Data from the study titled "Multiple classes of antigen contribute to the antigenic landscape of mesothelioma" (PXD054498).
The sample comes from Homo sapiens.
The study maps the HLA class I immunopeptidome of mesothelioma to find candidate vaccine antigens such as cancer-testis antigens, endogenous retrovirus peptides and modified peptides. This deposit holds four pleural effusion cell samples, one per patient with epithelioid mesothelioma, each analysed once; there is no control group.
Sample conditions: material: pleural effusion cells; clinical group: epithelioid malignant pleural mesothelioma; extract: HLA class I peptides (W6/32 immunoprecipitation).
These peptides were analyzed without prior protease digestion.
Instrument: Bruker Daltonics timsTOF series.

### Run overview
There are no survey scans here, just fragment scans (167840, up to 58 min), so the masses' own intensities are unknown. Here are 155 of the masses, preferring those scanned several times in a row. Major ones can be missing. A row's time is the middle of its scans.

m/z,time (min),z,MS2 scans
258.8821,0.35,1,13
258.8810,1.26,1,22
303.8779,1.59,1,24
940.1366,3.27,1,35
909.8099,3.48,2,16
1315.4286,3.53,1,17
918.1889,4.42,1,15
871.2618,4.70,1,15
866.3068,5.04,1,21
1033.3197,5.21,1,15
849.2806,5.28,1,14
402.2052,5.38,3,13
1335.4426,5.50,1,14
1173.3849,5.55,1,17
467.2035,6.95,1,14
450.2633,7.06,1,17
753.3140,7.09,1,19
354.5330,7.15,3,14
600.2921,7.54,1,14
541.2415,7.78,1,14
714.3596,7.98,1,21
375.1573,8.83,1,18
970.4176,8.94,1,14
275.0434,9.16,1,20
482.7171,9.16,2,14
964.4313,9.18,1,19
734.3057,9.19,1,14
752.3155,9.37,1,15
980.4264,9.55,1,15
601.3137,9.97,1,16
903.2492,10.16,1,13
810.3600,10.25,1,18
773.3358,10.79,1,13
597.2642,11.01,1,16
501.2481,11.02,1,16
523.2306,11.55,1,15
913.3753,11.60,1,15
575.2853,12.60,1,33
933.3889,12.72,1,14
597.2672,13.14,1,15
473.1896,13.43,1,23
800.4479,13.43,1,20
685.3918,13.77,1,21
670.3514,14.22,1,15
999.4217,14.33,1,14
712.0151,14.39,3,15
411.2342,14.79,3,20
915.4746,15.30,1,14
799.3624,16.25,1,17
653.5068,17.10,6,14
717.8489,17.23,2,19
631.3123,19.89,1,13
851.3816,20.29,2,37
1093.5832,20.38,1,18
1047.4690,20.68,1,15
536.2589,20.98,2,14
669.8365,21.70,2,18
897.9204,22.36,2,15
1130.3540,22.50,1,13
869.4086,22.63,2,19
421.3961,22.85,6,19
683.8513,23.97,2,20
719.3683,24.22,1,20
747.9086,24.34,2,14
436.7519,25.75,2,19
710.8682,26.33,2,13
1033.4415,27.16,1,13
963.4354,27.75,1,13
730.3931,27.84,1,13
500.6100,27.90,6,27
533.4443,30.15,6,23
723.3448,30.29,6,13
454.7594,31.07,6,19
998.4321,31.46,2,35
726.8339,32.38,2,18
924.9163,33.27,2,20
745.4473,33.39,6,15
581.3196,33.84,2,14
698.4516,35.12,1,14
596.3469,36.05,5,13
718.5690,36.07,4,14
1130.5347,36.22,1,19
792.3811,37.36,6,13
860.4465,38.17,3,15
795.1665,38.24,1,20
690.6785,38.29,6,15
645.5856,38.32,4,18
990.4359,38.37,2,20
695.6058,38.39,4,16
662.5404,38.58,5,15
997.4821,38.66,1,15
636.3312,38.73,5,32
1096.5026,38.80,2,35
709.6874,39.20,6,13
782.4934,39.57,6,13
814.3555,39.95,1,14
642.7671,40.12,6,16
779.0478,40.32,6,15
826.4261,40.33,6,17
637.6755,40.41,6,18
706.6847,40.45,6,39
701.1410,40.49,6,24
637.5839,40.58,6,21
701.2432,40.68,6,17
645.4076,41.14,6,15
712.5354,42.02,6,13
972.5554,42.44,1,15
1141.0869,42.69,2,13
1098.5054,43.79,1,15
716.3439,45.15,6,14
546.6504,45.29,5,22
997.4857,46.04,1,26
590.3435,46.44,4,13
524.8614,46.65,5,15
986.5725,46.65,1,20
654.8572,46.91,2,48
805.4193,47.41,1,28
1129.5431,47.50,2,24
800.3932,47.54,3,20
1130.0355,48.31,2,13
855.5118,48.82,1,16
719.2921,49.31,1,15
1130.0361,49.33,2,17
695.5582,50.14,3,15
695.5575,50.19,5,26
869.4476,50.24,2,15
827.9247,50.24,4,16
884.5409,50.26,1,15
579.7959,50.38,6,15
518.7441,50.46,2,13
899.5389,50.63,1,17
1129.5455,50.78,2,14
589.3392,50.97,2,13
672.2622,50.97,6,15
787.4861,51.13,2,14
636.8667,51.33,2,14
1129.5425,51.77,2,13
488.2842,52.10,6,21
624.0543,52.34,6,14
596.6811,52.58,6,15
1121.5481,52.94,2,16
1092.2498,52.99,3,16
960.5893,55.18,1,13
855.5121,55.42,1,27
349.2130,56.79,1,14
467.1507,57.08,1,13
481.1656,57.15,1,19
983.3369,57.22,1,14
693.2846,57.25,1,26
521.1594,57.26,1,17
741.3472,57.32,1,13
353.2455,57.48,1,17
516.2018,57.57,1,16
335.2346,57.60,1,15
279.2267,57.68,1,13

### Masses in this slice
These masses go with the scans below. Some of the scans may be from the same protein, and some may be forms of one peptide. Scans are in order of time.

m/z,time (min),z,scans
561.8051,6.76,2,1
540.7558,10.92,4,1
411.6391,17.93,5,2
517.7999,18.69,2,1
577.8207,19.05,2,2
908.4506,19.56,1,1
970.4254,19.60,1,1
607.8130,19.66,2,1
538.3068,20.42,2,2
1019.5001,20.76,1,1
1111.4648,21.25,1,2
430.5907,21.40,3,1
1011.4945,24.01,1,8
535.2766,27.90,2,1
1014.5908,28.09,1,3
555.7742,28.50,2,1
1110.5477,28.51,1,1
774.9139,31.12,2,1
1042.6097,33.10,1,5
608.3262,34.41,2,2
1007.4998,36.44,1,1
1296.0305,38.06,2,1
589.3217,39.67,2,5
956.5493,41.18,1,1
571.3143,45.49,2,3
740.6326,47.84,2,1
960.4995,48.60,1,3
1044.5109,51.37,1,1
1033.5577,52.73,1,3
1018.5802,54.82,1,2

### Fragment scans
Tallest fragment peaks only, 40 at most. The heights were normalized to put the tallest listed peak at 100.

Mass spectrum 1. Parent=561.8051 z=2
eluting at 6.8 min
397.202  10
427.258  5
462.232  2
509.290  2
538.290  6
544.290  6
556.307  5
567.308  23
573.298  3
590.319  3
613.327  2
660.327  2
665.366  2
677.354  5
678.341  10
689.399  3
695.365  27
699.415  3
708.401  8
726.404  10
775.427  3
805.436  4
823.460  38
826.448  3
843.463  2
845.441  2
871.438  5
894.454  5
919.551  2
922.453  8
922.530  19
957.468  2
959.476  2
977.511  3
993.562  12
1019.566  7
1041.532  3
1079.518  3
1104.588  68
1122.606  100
Marked peaks:
| m/z | ion |
|---|---|
| 1122.606 | prec |
| 823.460 | y(7) |
| 695.365 | y(6) |
| 567.308 | y(5) |
| 922.530 | y(8) |
| 993.562 | y(9) |
| 397.202 | y(3) |
| 678.341 | y(6)-NH3 |
| 726.404 | b(7) |
| 708.401 | b(7)-H2O |
| 538.290 | b(5)-H2O |
| 677.354 | y(6)-H2O |
| 427.258 | internal-AVKQ |
| 556.307 | b(5) |
| 871.438 | b(8)-H2O |
| 805.436 | y(7)-H2O |
| 613.327 | b(6) |
| 462.232 | internal-QGIY |
| 959.476 | b(9)-NH3 |
Candidate: EAVKQGIYSK (confidence 99%)
From: Guanylate-binding protein 5 (GBP5, Q96PP8)

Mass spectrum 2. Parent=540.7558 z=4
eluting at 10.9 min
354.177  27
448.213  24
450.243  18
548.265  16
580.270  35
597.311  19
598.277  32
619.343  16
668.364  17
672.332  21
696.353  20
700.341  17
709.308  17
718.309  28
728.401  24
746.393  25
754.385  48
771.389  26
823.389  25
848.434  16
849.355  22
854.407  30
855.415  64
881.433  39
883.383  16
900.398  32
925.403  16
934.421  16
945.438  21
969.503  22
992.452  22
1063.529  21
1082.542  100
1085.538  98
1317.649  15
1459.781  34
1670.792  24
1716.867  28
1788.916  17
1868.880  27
Marked peaks: none
Candidate: no reliable match

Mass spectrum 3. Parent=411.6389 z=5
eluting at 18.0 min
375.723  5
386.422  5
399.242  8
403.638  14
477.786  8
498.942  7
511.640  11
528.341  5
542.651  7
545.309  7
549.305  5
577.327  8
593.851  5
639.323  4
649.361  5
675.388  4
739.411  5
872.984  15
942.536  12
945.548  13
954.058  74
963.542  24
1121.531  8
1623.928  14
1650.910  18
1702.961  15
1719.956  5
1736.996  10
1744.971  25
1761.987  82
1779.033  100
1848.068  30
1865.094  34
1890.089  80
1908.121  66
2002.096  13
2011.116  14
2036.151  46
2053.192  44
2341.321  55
Marked peaks: none
Candidate: no confident match

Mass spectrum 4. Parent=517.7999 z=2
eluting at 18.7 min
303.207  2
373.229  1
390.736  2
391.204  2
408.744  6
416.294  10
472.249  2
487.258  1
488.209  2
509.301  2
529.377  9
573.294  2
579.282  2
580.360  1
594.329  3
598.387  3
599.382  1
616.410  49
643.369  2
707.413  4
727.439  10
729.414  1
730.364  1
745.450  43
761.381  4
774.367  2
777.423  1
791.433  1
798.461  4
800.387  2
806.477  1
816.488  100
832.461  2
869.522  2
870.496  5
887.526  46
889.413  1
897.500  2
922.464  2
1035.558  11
Marked peaks:
| m/z | ion |
|---|---|
| 816.488 | y(7) |
| 616.410 | y(5) |
| 887.526 | y(8) |
| 745.450 | y(6) |
| 727.439 | y(6)-H2O |
| 416.294 | y(3) |
| 529.377 | y(4) |
| 408.744 | y(7) 2+ |
| 870.496 | y(8)-NH3 |
| 303.207 | y(2) |
| 869.522 | y(8)-H2O |
| 488.209 | b(5)-H2O |
| 599.382 | y(5)-NH3 |
| 373.229 | y(6) 2+ |
Candidate: FAAESIIKR (confidence 99%)
From: Chromobox protein homolog 6 (CBX6, O95503)

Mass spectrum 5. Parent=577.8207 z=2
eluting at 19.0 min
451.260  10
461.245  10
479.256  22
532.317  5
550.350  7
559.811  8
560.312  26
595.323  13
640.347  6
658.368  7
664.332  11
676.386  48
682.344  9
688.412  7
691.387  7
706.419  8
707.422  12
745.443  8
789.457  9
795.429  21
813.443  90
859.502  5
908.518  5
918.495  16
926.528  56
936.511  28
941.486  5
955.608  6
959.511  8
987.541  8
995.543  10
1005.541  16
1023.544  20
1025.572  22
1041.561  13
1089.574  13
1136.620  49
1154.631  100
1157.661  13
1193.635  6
Marked peaks:
| m/z | ion |
|---|---|
| 1154.631 | prec |
| 813.443 | y(7) |
| 926.528 | y(8) |
| 676.386 | y(6) |
| 936.511 | b(8) |
| 560.312 | b(5)-H2O |
| 479.256 | b(4) |
| 795.429 | y(7)-H2O |
| 1023.544 | b(9) |
| 1005.541 | b(9)-H2O |
| 918.495 | b(8)-H2O |
| 995.543 | a(9) |
| 451.260 | a(4) |
| 461.245 | b(4)-H2O |
| 789.457 | b(7)-H2O |
| 706.419 | b(6) |
| 688.412 | b(6)-H2O |
| 658.368 | y(6)-H2O |
| 908.518 | y(8)-H2O |
Candidate: EVLHVKTESL (confidence 99%)
From: Cyclic AMP-dependent transcription factor ATF-6 beta (ATF6B, Q99941)

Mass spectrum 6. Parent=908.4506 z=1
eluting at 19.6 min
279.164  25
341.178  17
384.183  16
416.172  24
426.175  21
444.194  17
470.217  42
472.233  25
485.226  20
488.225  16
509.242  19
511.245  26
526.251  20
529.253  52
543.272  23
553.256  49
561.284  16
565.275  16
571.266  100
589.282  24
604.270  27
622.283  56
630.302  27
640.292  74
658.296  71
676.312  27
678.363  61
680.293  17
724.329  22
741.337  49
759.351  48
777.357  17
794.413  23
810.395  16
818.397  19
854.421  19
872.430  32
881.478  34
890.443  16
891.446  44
Marked peaks:
| m/z | ion |
|---|---|
| 571.266 | b(6)-H2O |
| 658.296 | b(7)-H2O |
| 678.363 | y(7) |
| 759.351 | b(8)-H2O |
| 470.217 | b(5)-H2O |
| 676.312 | b(7) |
| 589.282 | b(6) |
| 777.357 | b(8) |
| 890.443 | prec-H2O |
| 561.284 | a(6) |
| 565.275 | y(6) |
| 488.225 | b(5) |
Candidate: ETLGSTSTI (confidence 99%)
From: Sodium/potassium-transporting ATPase subunit alpha-1 (ATP1A1, P05023) (or a close relative)

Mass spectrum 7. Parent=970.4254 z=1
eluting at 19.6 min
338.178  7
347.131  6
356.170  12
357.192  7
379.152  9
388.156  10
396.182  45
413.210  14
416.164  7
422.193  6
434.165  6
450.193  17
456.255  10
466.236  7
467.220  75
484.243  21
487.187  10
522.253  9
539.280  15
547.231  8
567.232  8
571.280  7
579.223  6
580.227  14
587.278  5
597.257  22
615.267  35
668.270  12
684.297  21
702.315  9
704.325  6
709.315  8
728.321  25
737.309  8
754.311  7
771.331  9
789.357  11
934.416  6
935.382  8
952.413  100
Marked peaks:
| m/z | ion |
|---|---|
| 952.413 | prec-H2O |
| 467.220 | b(5)-NH3 |
| 396.182 | b(4)-NH3 |
| 615.267 | b(6) |
| 728.321 | y(7) |
| 597.257 | b(6)-H2O |
| 484.243 | b(5) |
| 684.297 | b(7)-H2O |
| 413.210 | b(4) |
| 789.357 | b(8) |
| 487.187 | y(4) |
| 456.255 | a(5) |
| 771.331 | b(8)-H2O |
| 702.315 | b(7) |
| 466.236 | b(5)-H2O |
| 347.131 | internal-GAMS |
Candidate: QNIGAMSSY (confidence 99%)
From: Solute carrier family 38 member 6 (SLC38A6, Q8IZM9) (or a close relative)

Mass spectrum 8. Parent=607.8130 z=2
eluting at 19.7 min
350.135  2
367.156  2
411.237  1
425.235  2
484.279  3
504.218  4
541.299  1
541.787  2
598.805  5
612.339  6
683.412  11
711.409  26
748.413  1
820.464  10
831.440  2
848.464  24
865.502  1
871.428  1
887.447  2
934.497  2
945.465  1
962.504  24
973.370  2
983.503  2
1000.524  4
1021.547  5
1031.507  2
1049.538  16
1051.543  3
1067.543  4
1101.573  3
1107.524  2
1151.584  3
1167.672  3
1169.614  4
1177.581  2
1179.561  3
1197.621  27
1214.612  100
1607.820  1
Marked peaks:
| m/z | ion |
|---|---|
| 1214.612 | prec |
| 711.409 | b(6) |
| 848.464 | b(7) |
| 962.504 | b(8) |
| 1049.538 | b(9) |
| 683.412 | a(6) |
| 820.464 | a(7) |
| 612.339 | b(5) |
| 598.805 | prec-H2O 2+ |
| 1021.547 | a(9) |
| 504.218 | y(4) |
| 1000.524 | y(8) |
| 484.279 | b(4) |
| 887.447 | y(7) |
| 983.503 | y(8)-NH3 |
| 831.440 | b(7)-NH3 |
| 541.787 | y(9)-NH3 2+ |
| 350.135 | y(3)-NH3 |
| 367.156 | y(3) |
| 541.299 | y(9)-H2O 2+ |
| 945.465 | b(8)-NH3 |
Candidate: DVIRQVHNSF (confidence 99%)
From: Ubiquitin carboxyl-terminal hydrolase isozyme L5 (UCHL5, Q9Y5K5)

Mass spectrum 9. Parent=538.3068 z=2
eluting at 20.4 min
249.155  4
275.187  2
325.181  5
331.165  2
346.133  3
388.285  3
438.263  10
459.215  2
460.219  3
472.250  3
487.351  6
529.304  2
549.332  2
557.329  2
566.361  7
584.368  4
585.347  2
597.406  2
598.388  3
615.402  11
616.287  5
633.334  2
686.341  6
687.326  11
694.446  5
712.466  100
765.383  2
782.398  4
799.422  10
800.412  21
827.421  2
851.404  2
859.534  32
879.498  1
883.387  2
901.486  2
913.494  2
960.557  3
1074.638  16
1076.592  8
Marked peaks:
| m/z | ion |
|---|---|
| 712.466 | y(6) |
| 859.534 | y(7) |
| 615.402 | y(5) |
| 438.263 | internal-PQVL |
| 566.361 | internal-PQVLK |
| 487.351 | y(4) |
| 325.181 | internal-PQV |
| 598.388 | y(5)-NH3 |
| 960.557 | y(8) |
| 472.250 | internal-FPQV |
| 346.133 | b(3)-H2O |
| 388.285 | y(3) |
| 529.304 | prec-H2O 2+ |
Candidate: DTFPQVLKK (confidence 99%)
From: 3'-5' exoribonuclease 1 (ERI1, Q8IV48)

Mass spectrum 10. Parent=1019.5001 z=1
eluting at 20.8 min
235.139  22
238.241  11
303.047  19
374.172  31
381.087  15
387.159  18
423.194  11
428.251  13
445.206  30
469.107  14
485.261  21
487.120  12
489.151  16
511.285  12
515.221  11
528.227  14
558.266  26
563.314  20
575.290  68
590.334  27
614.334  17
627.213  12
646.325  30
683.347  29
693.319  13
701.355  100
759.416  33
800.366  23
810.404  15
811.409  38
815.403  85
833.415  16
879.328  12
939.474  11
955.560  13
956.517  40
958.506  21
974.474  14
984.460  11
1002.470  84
Marked peaks:
| m/z | ion |
|---|---|
| 701.355 | b(6) |
| 815.403 | b(7) |
| 1002.470 | prec-NH3 |
| 575.290 | y(4) |
| 759.416 | y(6) |
| 374.172 | b(3) |
| 445.206 | b(4) |
| 646.325 | y(5) |
| 683.347 | b(6)-H2O |
| 558.266 | y(4)-NH3 |
Candidate: MEIAKQNW (confidence 99%)
From: Guanylate-binding protein 5 (GBP5, Q96PP8)

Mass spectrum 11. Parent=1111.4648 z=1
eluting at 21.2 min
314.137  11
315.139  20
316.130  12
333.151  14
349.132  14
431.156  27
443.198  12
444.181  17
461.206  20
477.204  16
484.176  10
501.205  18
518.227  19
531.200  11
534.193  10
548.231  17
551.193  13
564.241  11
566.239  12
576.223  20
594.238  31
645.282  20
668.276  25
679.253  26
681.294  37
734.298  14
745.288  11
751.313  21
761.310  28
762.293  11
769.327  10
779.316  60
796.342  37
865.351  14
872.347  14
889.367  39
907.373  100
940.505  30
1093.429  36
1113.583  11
Marked peaks:
| m/z | ion |
|---|---|
| 907.373 | b(8) |
| 779.316 | b(7) |
| 889.367 | b(8)-H2O |
| 681.294 | y(5) |
| 1093.429 | prec-H2O |
| 594.238 | b(5) |
| 761.310 | b(7)-H2O |
| 751.313 | y(6)-NH3 |
| 576.223 | b(5)-H2O |
| 315.139 | y(2)-H2O |
| 461.206 | y(3) |
| 518.227 | y(4) |
| 501.205 | y(4)-NH3 |
| 477.204 | internal-YGQQ |
| 865.351 | y(7)-H2O |
| 333.151 | y(2) |
| 566.239 | a(5) |
| 443.198 | y(3)-H2O |
| 762.293 | b(7)-NH3 |
Candidate: VEDSYGQQW (confidence 99%)
From: Sodium/potassium-transporting ATPase subunit alpha-1 (ATP1A1, P05023)

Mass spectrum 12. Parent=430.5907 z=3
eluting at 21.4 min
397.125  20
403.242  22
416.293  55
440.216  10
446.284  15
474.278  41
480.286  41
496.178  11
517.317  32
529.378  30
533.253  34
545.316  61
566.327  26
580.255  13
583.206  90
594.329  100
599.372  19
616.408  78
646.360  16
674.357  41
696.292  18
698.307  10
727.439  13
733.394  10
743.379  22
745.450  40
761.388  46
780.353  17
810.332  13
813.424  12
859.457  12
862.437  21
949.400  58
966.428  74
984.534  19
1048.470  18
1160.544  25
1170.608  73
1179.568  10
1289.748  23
Relative to scan 4, this peptide measures about 255.17 Da heavier. Recurring here: scan 4's y(3), y(4), y(5) and y(6).
Marked peaks:
| m/z | ion |
|---|---|
| 616.408 | y(5) |
| 545.316 | b(5) |
| 416.293 | y(3) |
| 761.388 | b(7) |
| 474.278 | b(4) |
| 674.357 | b(6) |
| 745.450 | y(6) |
| 517.317 | a(5) |
| 529.378 | y(4) |
| 1289.748 | prec |
| 743.379 | b(7)-H2O |
| 403.242 | b(3) |
| 646.360 | a(6) |
| 446.284 | a(4) |
| 727.439 | y(6)-H2O |
| 733.394 | a(7) |
Candidate: RVFAAESIIKR (confidence 99%)
From: Chromobox protein homolog 6 (CBX6, O95503)

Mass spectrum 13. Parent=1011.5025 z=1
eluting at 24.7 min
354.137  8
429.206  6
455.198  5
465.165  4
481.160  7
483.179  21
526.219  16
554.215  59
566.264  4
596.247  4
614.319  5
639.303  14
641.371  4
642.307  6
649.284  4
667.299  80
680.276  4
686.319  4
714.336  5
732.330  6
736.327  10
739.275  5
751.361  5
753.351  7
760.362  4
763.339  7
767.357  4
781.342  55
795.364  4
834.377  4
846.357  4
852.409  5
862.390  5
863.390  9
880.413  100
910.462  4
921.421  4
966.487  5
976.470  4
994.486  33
Marked peaks:
| m/z | ion |
|---|---|
| 880.413 | b(8) |
| 667.299 | b(6) |
| 554.215 | b(5) |
| 781.342 | b(7) |
| 994.486 | prec-NH3 |
| 483.179 | b(4) |
| 526.219 | a(5) |
| 639.303 | a(6) |
| 863.390 | b(8)-NH3 |
| 354.137 | b(3) |
| 763.339 | b(7)-H2O |
| 753.351 | a(7) |
| 862.390 | b(8)-H2O |
| 852.409 | a(8) |
| 910.462 | y(8) |
| 649.284 | b(6)-H2O |
| 465.165 | b(4)-H2O |
Candidate: THDEAINVL (confidence 99%)
From: Multiple PDZ domain protein (MPDZ, O75970)

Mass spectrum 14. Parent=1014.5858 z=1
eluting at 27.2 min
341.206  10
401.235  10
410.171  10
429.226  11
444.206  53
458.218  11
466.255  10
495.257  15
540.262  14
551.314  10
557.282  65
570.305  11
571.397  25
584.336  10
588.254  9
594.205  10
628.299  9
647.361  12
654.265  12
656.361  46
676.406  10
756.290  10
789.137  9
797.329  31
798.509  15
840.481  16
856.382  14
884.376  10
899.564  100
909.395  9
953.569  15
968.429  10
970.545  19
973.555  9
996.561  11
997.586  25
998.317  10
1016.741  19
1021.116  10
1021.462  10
Marked peaks:
| m/z | ion |
|---|---|
| 899.564 | y(8) |
| 557.282 | b(5) |
| 444.206 | b(4) |
| 656.361 | b(6) |
| 571.397 | y(5) |
| 840.481 | b(8) |
| 798.509 | y(7) |
| 540.262 | b(5)-NH3 |
| 996.561 | prec-H2O |
Candidate: DTVQLVIAR (confidence 99%)
From: Multiple PDZ domain protein (MPDZ, O75970)

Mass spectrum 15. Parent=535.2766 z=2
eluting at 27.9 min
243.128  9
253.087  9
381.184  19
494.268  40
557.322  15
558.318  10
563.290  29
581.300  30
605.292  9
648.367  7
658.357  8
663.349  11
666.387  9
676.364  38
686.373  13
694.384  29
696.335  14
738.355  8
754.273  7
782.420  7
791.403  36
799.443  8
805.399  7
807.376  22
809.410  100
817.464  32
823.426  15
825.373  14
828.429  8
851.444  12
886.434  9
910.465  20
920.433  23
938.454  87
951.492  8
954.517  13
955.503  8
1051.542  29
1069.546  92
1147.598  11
Marked peaks:
| m/z | ion |
|---|---|
| 809.410 | b(7) |
| 1069.546 | prec |
| 938.454 | b(8) |
| 494.268 | b(4) |
| 791.403 | b(7)-H2O |
| 817.464 | y(7) |
| 581.300 | b(5) |
| 563.290 | b(5)-H2O |
| 694.384 | b(6) |
| 920.433 | b(8)-H2O |
| 910.465 | a(8) |
| 381.184 | b(3) |
| 954.517 | y(8) |
| 666.387 | a(6) |
| 243.128 | y(2)-H2O |
| 799.443 | y(7)-H2O |
Candidate: DHKLSLDEL (confidence 99%)
From: Sodium/potassium-transporting ATPase subunit alpha-1 (ATP1A1, P05023) (or a close relative)

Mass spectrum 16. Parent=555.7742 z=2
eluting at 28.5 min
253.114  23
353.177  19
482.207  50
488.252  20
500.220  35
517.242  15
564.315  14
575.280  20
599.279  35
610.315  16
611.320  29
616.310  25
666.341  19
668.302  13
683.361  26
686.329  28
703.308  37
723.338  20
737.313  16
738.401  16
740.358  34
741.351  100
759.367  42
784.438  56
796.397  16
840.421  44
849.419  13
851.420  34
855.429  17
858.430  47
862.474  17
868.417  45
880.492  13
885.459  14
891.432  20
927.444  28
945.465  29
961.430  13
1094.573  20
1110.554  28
Marked peaks:
| m/z | ion |
|---|---|
| 741.351 | b(6)-H2O |
| 858.430 | b(7) |
| 868.417 | y(7) |
| 840.421 | b(7)-H2O |
| 759.367 | b(6) |
| 740.358 | y(6) |
| 945.465 | b(8) |
| 611.320 | y(5) |
| 927.444 | b(8)-H2O |
| 1110.554 | prec |
| 253.114 | y(2) |
| 488.252 | internal-EKMV |
| 723.338 | y(6)-NH3 |
| 353.177 | b(3)-H2O |
| 610.315 | b(5)-H2O |
| 517.242 | internal-QEKM |
Candidate: ELQEKMVSF (confidence 99%)
From: Ubiquitin carboxyl-terminal hydrolase 14 (USP14, P54578)

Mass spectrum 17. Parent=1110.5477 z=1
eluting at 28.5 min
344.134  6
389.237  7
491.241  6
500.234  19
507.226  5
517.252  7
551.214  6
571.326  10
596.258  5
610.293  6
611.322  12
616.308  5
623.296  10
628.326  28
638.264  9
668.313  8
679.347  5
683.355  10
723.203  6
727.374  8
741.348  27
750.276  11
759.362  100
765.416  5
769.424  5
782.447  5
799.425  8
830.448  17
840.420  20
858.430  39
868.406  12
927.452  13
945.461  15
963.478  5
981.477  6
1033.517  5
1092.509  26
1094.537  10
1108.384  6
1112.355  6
Same neutral mass as scan 16, in a different charge state and at about the same time. Shared peaks include that scan's b(6), b(7), b(8), y(5) and y(7).
Marked peaks:
| m/z | ion |
|---|---|
| 759.362 | b(6) |
| 858.430 | b(7) |
| 628.326 | b(5) |
| 741.348 | b(6)-H2O |
| 1092.509 | prec-H2O |
| 840.420 | b(7)-H2O |
| 500.234 | b(4) |
| 945.461 | b(8) |
| 927.452 | b(8)-H2O |
| 868.406 | y(7) |
| 611.322 | y(5) |
| 610.293 | b(5)-H2O |
| 981.477 | y(8) |
| 963.478 | y(8)-H2O |
Candidate: ELQEKMVSF (confidence 99%)
From: Ubiquitin carboxyl-terminal hydrolase 14 (USP14, P54578)

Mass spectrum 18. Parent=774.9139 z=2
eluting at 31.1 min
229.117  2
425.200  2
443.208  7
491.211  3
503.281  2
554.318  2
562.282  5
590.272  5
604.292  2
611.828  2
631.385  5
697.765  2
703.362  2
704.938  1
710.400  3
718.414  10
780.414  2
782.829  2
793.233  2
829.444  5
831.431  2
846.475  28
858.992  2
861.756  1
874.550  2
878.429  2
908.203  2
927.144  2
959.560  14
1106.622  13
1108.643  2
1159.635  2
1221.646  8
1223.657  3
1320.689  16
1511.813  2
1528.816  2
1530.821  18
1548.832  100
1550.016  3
Marked peaks:
| m/z | ion |
|---|---|
| 1548.832 | prec |
| 846.475 | y(7) |
| 1320.689 | y(11) |
| 959.560 | y(8) |
| 1106.622 | y(9) |
| 718.414 | y(6) |
| 1221.646 | y(10) |
| 443.208 | b(4) |
| 829.444 | y(7)-NH3 |
| 631.385 | y(5) |
| 562.282 | a(5) |
| 590.272 | b(5) |
| 710.400 | y(12) 2+ |
| 425.200 | b(4)-H2O |
| 229.117 | b(2) |
| 703.362 | b(6) |
| 503.281 | y(4) |
| 831.431 | b(7) |
| 1159.635 | b(10) |
Candidate: EVVDFIQSKISQR (confidence 99%)
From: Protein phosphatase 1G (PPM1G, O15355)

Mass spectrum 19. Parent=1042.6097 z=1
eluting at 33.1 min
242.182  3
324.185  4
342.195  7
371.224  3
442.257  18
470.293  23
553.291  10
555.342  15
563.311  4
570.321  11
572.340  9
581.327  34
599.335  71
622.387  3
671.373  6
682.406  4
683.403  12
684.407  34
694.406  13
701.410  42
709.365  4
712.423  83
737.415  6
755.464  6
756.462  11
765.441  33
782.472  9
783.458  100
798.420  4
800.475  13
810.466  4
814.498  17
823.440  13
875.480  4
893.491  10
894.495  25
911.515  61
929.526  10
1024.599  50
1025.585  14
Marked peaks:
| m/z | ion |
|---|---|
| 783.458 | b(7) |
| 712.423 | b(6) |
| 599.335 | b(5) |
| 911.515 | b(8) |
| 1024.599 | prec-H2O |
| 701.410 | y(6) |
| 581.327 | b(5)-H2O |
| 765.441 | b(7)-H2O |
| 894.495 | b(8)-NH3 |
| 470.293 | b(4) |
| 442.257 | internal-KELA |
| 814.498 | y(7) |
| 1025.585 | prec-NH3 |
| 694.406 | b(6)-H2O |
| 683.403 | y(6)-H2O |
| 893.491 | b(8)-H2O |
| 342.195 | b(3) |
| 755.464 | a(7) |
| 242.182 | internal-IK |
| 371.224 | internal-IKE |
Candidate: EVIKELAQI (confidence 99%)
From: Protein phosphatase 1G (PPM1G, O15355)

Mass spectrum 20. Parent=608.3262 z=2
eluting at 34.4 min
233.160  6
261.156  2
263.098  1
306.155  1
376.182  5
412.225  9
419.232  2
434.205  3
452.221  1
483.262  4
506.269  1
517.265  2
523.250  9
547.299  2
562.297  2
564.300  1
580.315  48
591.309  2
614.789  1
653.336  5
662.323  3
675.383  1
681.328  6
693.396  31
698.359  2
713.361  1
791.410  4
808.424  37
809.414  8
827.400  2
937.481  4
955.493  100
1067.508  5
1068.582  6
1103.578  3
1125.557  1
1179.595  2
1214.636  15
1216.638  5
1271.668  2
Marked peaks:
| m/z | ion |
|---|---|
| 955.493 | y(8) |
| 580.315 | y(5) |
| 808.424 | y(7) |
| 693.396 | y(6) |
| 412.225 | y(3) |
| 523.250 | b(4) |
| 809.414 | y(7) 13C |
| 233.160 | a(2) |
| 1068.582 | y(9) |
| 376.182 | internal-IFD |
| 937.481 | y(8)-H2O |
| 483.262 | y(4) |
| 434.205 | internal-PAHQ |
| 419.232 | internal-LPAH |
| 261.156 | b(2) |
| 306.155 | internal-PAH |
| 263.098 | internal-FD |
Candidate: FIFDLPAHQK (confidence 99%)
From: Guanylate-binding protein 5 (GBP5, Q96PP8)

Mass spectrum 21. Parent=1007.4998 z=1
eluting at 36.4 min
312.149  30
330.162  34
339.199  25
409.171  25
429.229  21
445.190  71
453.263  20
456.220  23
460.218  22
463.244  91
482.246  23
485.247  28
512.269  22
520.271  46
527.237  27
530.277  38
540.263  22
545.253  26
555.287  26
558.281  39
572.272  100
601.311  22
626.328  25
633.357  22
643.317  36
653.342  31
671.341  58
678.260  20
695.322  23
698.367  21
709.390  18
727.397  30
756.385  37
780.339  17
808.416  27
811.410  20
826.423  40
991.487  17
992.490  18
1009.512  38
Marked peaks:
| m/z | ion |
|---|---|
| 463.244 | y(4) |
| 520.271 | y(5) |
| 826.423 | b(9) |
| 808.416 | b(9)-H2O |
| 527.237 | b(6)-H2O |
| 545.253 | b(6) |
| 339.199 | internal-GPLA |
| 633.357 | y(6) |
Candidate: SEASLGPLAY (confidence 85%); else none of these (confidence 15%)
From: SWI/SNF complex subunit SMARCC2 (SMARCC2, Q8TAQ2)

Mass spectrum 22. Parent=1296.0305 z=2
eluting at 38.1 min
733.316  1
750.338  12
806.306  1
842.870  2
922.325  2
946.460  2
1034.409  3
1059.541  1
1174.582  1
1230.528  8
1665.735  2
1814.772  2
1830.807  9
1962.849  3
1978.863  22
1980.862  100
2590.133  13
Marked peaks: none
Candidate: no confident match

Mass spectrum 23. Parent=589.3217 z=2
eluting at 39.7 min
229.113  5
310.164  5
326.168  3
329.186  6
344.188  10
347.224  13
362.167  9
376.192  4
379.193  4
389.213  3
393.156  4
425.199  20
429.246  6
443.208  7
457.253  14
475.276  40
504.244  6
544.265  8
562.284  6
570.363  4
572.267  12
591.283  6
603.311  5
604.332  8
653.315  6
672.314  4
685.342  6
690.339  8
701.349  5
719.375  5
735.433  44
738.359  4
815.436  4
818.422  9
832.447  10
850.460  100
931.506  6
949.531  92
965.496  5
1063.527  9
Relative to scan 18, this peptide measures about 371.18 Da lighter. Shared peaks include scan 18's b(2) and b(4). Moved by the same mass: that scan's y(6) to 347.224 (y(3) here), y(9) to 735.433 (y(6) here), y(10) to 850.460 (y(7) here).
Marked peaks:
| m/z | ion |
|---|---|
| 850.460 | y(7) |
| 949.531 | y(8) |
| 735.433 | y(6) |
| 475.276 | y(4) |
| 425.199 | b(4)-H2O |
| 347.224 | y(3) |
| 572.267 | b(5)-H2O |
| 832.447 | y(7)-H2O |
| 344.188 | internal-QSK |
| 362.167 | internal-VDF |
| 443.208 | b(4) |
| 931.506 | y(8)-H2O |
| 504.244 | internal-DFIQ |
| 685.342 | b(6)-H2O |
| 229.113 | b(2) |
| 310.164 | b(3)-H2O |
| 570.363 | y(5)-H2O |
| 389.213 | internal-FIQ |
Candidate: EVVDFIQSKI (confidence 99%)
From: Protein phosphatase 1G (PPM1G, O15355)

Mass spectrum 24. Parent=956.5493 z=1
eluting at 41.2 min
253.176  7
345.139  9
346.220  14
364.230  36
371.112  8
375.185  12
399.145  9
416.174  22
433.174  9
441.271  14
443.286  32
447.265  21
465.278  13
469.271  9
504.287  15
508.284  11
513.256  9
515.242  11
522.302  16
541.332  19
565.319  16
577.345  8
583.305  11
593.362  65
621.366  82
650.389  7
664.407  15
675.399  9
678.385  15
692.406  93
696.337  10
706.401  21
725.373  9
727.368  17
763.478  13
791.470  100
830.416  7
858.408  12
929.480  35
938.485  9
Marked peaks:
| m/z | ion |
|---|---|
| 791.470 | b(8) |
| 692.406 | b(7) |
| 621.366 | b(6) |
| 364.230 | b(3) |
| 706.401 | y(7) |
| 447.265 | b(4)-H2O |
| 522.302 | b(5) |
| 664.407 | a(7) |
| 504.287 | b(5)-H2O |
| 465.278 | b(4) |
| 763.478 | a(8) |
Candidate: HIITGVAVF (confidence 99%)
From: Sodium/potassium-transporting ATPase subunit alpha-1 (ATP1A1, P05023)
Likely co-fragmented peptide: TQDAVPLTL, charge 1, m/z 957.52; its peaks: b(3) 345.139, b(4) 416.174, y(4) 443.286, b(5) 515.242, b(7) 725.373

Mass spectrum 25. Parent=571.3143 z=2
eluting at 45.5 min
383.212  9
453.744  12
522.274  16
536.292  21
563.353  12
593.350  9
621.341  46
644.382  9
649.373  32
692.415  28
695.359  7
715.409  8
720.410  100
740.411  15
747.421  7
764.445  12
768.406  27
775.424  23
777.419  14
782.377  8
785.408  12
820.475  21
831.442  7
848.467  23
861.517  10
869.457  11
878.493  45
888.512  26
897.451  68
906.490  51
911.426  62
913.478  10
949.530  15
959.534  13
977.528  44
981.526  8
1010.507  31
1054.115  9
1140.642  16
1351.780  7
Marked peaks:
| m/z | ion |
|---|---|
| 897.451 | b(7) |
| 621.341 | b(5) |
| 768.406 | b(6) |
| 848.467 | y(7) |
| 522.274 | b(4) |
| 740.411 | a(6) |
| 869.457 | a(7) |
| 593.350 | a(5) |
Candidate: RHVEVFELL (confidence 95%)
From: Multiple PDZ domain protein (MPDZ, O75970)
Likely co-fragmented peptide: FVRIGAMLAY, charge 2, m/z 570.81; its peaks: b(6) 644.382, b(7) 775.424, b(8) 888.512, b(9) 959.534

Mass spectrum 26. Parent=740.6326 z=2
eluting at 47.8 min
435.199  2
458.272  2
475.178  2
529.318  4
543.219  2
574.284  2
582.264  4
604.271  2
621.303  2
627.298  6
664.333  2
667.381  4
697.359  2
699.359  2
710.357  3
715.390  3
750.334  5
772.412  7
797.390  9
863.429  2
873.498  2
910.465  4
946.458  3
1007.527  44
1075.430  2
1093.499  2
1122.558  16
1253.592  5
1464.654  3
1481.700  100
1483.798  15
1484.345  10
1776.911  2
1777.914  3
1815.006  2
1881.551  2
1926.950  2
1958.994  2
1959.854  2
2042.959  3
Marked peaks: none
Candidate: no reliable match

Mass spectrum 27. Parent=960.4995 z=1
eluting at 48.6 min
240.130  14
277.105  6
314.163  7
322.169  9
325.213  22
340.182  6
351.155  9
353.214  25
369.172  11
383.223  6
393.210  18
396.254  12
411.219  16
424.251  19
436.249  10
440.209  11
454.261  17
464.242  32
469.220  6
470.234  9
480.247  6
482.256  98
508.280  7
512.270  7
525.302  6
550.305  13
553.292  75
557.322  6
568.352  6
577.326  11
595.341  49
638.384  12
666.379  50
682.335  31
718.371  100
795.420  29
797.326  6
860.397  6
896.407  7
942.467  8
Marked peaks:
| m/z | ion |
|---|---|
| 718.371 | y(7) |
| 482.256 | b(5) |
| 553.292 | internal-PAAIAE |
| 666.379 | b(7) |
| 595.341 | b(6) |
| 464.242 | b(5)-H2O |
| 795.420 | b(8) |
| 353.214 | internal-LPAA |
| 424.251 | internal-PAAIA |
| 393.210 | b(4)-H2O |
| 454.261 | a(5) |
| 411.219 | b(4) |
| 240.130 | internal-PAA |
| 638.384 | a(7) |
| 577.326 | b(6)-H2O |
| 314.163 | internal-IAE |
| 383.223 | a(4) |
| 340.182 | b(3) |
Candidate: ELPAAIAEF (confidence 99%)
From: Solute carrier family 38 member 6 (SLC38A6, Q8IZM9)

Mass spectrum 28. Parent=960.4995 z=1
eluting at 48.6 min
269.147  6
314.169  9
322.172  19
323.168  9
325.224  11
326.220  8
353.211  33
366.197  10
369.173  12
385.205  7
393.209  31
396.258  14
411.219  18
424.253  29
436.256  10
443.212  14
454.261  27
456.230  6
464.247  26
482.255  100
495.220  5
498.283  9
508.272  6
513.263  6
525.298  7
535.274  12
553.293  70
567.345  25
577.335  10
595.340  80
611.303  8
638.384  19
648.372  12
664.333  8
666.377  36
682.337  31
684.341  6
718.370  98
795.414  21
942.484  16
The same precursor as scan 27 and at about the same time. Recurring here: scan 27's b(4), b(5), b(6), b(7), b(8) and y(7).
Marked peaks:
| m/z | ion |
|---|---|
| 482.255 | b(5) |
| 718.370 | y(7) |
| 595.340 | b(6) |
| 553.293 | internal-PAAIAE |
| 666.377 | b(7) |
| 353.211 | internal-LPAA |
| 393.209 | b(4)-H2O |
| 424.253 | internal-PAAIA |
| 454.261 | a(5) |
| 464.247 | b(5)-H2O |
| 567.345 | a(6) |
| 795.414 | b(8) |
| 638.384 | a(7) |
| 411.219 | b(4) |
| 942.484 | prec-H2O |
| 648.372 | b(7)-H2O |
| 577.335 | b(6)-H2O |
| 314.169 | internal-IAE |
| 385.205 | internal-AIAE |
Candidate: ELPAAIAEF (confidence 99%)
From: Solute carrier family 38 member 6 (SLC38A6, Q8IZM9)

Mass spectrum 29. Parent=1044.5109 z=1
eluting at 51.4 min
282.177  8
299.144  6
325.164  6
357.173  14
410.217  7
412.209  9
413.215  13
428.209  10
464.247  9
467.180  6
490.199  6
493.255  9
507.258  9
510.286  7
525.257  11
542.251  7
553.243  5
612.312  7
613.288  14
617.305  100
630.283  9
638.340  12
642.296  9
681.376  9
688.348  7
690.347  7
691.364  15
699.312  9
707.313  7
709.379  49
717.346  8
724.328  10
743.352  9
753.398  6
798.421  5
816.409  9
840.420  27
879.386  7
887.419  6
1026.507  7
Marked peaks:
| m/z | ion |
|---|---|
| 617.305 | y(5) |
| 709.379 | b(7) |
| 840.420 | b(8) |
| 691.364 | b(7)-H2O |
| 357.173 | b(3) |
| 413.215 | internal-PLAM |
| 638.340 | b(6) |
| 525.257 | b(5) |
| 428.209 | b(4) |
| 681.376 | a(7) |
| 282.177 | internal-APL |
| 1026.507 | prec-H2O |
| 688.348 | y(6) |
Candidate: EVQAPLAMW (confidence 99%)
From: Multiple PDZ domain protein (MPDZ, O75970)

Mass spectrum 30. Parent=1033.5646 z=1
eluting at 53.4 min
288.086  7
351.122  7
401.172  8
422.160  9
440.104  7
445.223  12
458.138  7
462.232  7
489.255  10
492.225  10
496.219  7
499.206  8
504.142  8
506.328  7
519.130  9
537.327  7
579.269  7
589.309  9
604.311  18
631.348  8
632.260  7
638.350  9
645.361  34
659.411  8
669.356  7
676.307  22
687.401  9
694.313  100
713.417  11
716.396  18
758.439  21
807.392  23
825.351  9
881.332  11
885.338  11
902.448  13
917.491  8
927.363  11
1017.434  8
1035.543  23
Marked peaks:
| m/z | ion |
|---|---|
| 694.313 | y(6) |
| 807.392 | y(7) |
| 676.307 | y(6)-H2O |
| 758.439 | b(7) |
| 902.448 | y(8)-H2O |
| 492.225 | y(4)-H2O |
| 687.401 | b(6) |
| 659.411 | a(6) |
| 506.328 | b(5)-H2O |
| 579.269 | y(5)-H2O |
Candidate: IIIPSYAAW (confidence 99%)
From: SWI/SNF complex subunit SMARCC2 (SMARCC2, Q8TAQ2)

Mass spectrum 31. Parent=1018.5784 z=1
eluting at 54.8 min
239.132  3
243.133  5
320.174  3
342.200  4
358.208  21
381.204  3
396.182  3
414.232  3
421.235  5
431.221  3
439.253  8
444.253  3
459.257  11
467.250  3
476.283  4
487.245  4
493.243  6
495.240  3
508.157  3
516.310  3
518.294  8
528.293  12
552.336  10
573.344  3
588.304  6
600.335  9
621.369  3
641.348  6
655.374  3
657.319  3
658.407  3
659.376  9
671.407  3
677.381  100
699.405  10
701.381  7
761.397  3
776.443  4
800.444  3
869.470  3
Marked peaks:
| m/z | ion |
|---|---|
| 677.381 | y(6) |
| 358.208 | internal-PLF |
| 459.257 | internal-PLFT |
| 699.405 | b(6) |
| 552.336 | b(5) |
| 659.376 | y(6)-H2O |
| 439.253 | b(4) |
| 421.235 | b(4)-H2O |
| 243.133 | b(2) |
| 776.443 | y(7) |
| 342.200 | b(3) |
| 320.174 | y(3) |
| 671.407 | a(6) |
| 800.444 | b(7) |
| 467.250 | y(4) |
| 869.470 | b(8)-H2O |
Candidate: EIVPLFTSL (confidence 99%)
From: Serine/threonine-protein phosphatase 2A 65 kDa regulatory subunit A beta isoform (PPP2R1B, P30154)

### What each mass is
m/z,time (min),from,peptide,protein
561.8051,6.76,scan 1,EAVKQGIYSK,GBP5
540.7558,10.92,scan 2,unassigned,-
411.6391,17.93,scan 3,unassigned,-
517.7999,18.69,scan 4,FAAESIIKR,CBX6
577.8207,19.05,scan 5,EVLHVKTESL,ATF6B
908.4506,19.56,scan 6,ETLGSTSTI,ATP1A1 (or a close relative)
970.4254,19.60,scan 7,QNIGAMSSY,SLC38A6 (or a close relative)
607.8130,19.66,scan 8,DVIRQVHNSF,UCHL5
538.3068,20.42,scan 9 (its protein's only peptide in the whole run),DTFPQVLKK,ERI1 (rests on one peptide)
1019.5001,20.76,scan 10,MEIAKQNW,GBP5
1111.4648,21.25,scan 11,VEDSYGQQW,ATP1A1
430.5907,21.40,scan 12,RVFAAESIIKR,CBX6
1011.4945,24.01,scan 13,THDEAINVL,MPDZ
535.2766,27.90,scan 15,DHKLSLDEL,ATP1A1 (or a close relative)
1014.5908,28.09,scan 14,DTVQLVIAR,MPDZ
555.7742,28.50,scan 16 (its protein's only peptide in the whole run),ELQEKMVSF,USP14 (rests on one peptide)
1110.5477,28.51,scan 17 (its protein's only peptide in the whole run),ELQEKMVSF,USP14 (rests on one peptide)
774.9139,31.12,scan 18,EVVDFIQSKISQR,PPM1G
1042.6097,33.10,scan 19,EVIKELAQI,PPM1G
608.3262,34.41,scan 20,FIFDLPAHQK,GBP5
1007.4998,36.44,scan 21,SEASLGPLAY,SMARCC2
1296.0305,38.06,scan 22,unassigned,-
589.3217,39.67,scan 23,EVVDFIQSKI,PPM1G
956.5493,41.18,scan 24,HIITGVAVF,ATP1A1
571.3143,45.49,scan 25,RHVEVFELL,MPDZ
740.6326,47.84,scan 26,unassigned,-
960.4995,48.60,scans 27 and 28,ELPAAIAEF,SLC38A6
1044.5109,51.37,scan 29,EVQAPLAMW,MPDZ
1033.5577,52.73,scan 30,IIIPSYAAW,SMARCC2
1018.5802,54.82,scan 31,EIVPLFTSL,PPP2R1B

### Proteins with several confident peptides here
- Scans 1, 10 and 20: 3 peptides of Guanylate-binding protein 5 (GBP5, Q96PP8). These scans cover residues 234-243, 418-427 and 529-536 of its 586 residues.
- Scans 4 and 12: 2 peptides of Chromobox protein homolog 6 (CBX6, O95503). These scans cover residues 9-19 of its 412 residues.
- Scans 6, 11, 15 and 24: 4 peptides of Sodium/potassium-transporting ATPase subunit alpha-1 (ATP1A1, P05023). These scans cover residues 43-51, 293-301, 365-373 and 898-906 of its 1023 residues. 2 of the peptides could also come from a close relative.
- Scans 7, 27 and 28: 2 peptides of Solute carrier family 38 member 6 (SLC38A6, Q8IZM9). These scans cover residues 131-139 and 146-154 of its 456 residues. 1 of the peptides could also come from a close relative.
- Scans 13, 14, 25 and 29: 4 peptides of Multiple PDZ domain protein (MPDZ, O75970). These scans cover residues 133-141, 214-222, 686-694 and 1689-1697 of its 2070 residues.
- Scans 18, 19 and 23: 3 peptides of Protein phosphatase 1G (PPM1G, O15355). These scans cover residues 109-117 and 451-463 of its 546 residues.
- Scans 21 and 30: 2 peptides of SWI/SNF complex subunit SMARCC2 (SMARCC2, Q8TAQ2). These scans cover residues 424-432 and 652-661 of its 1214 residues.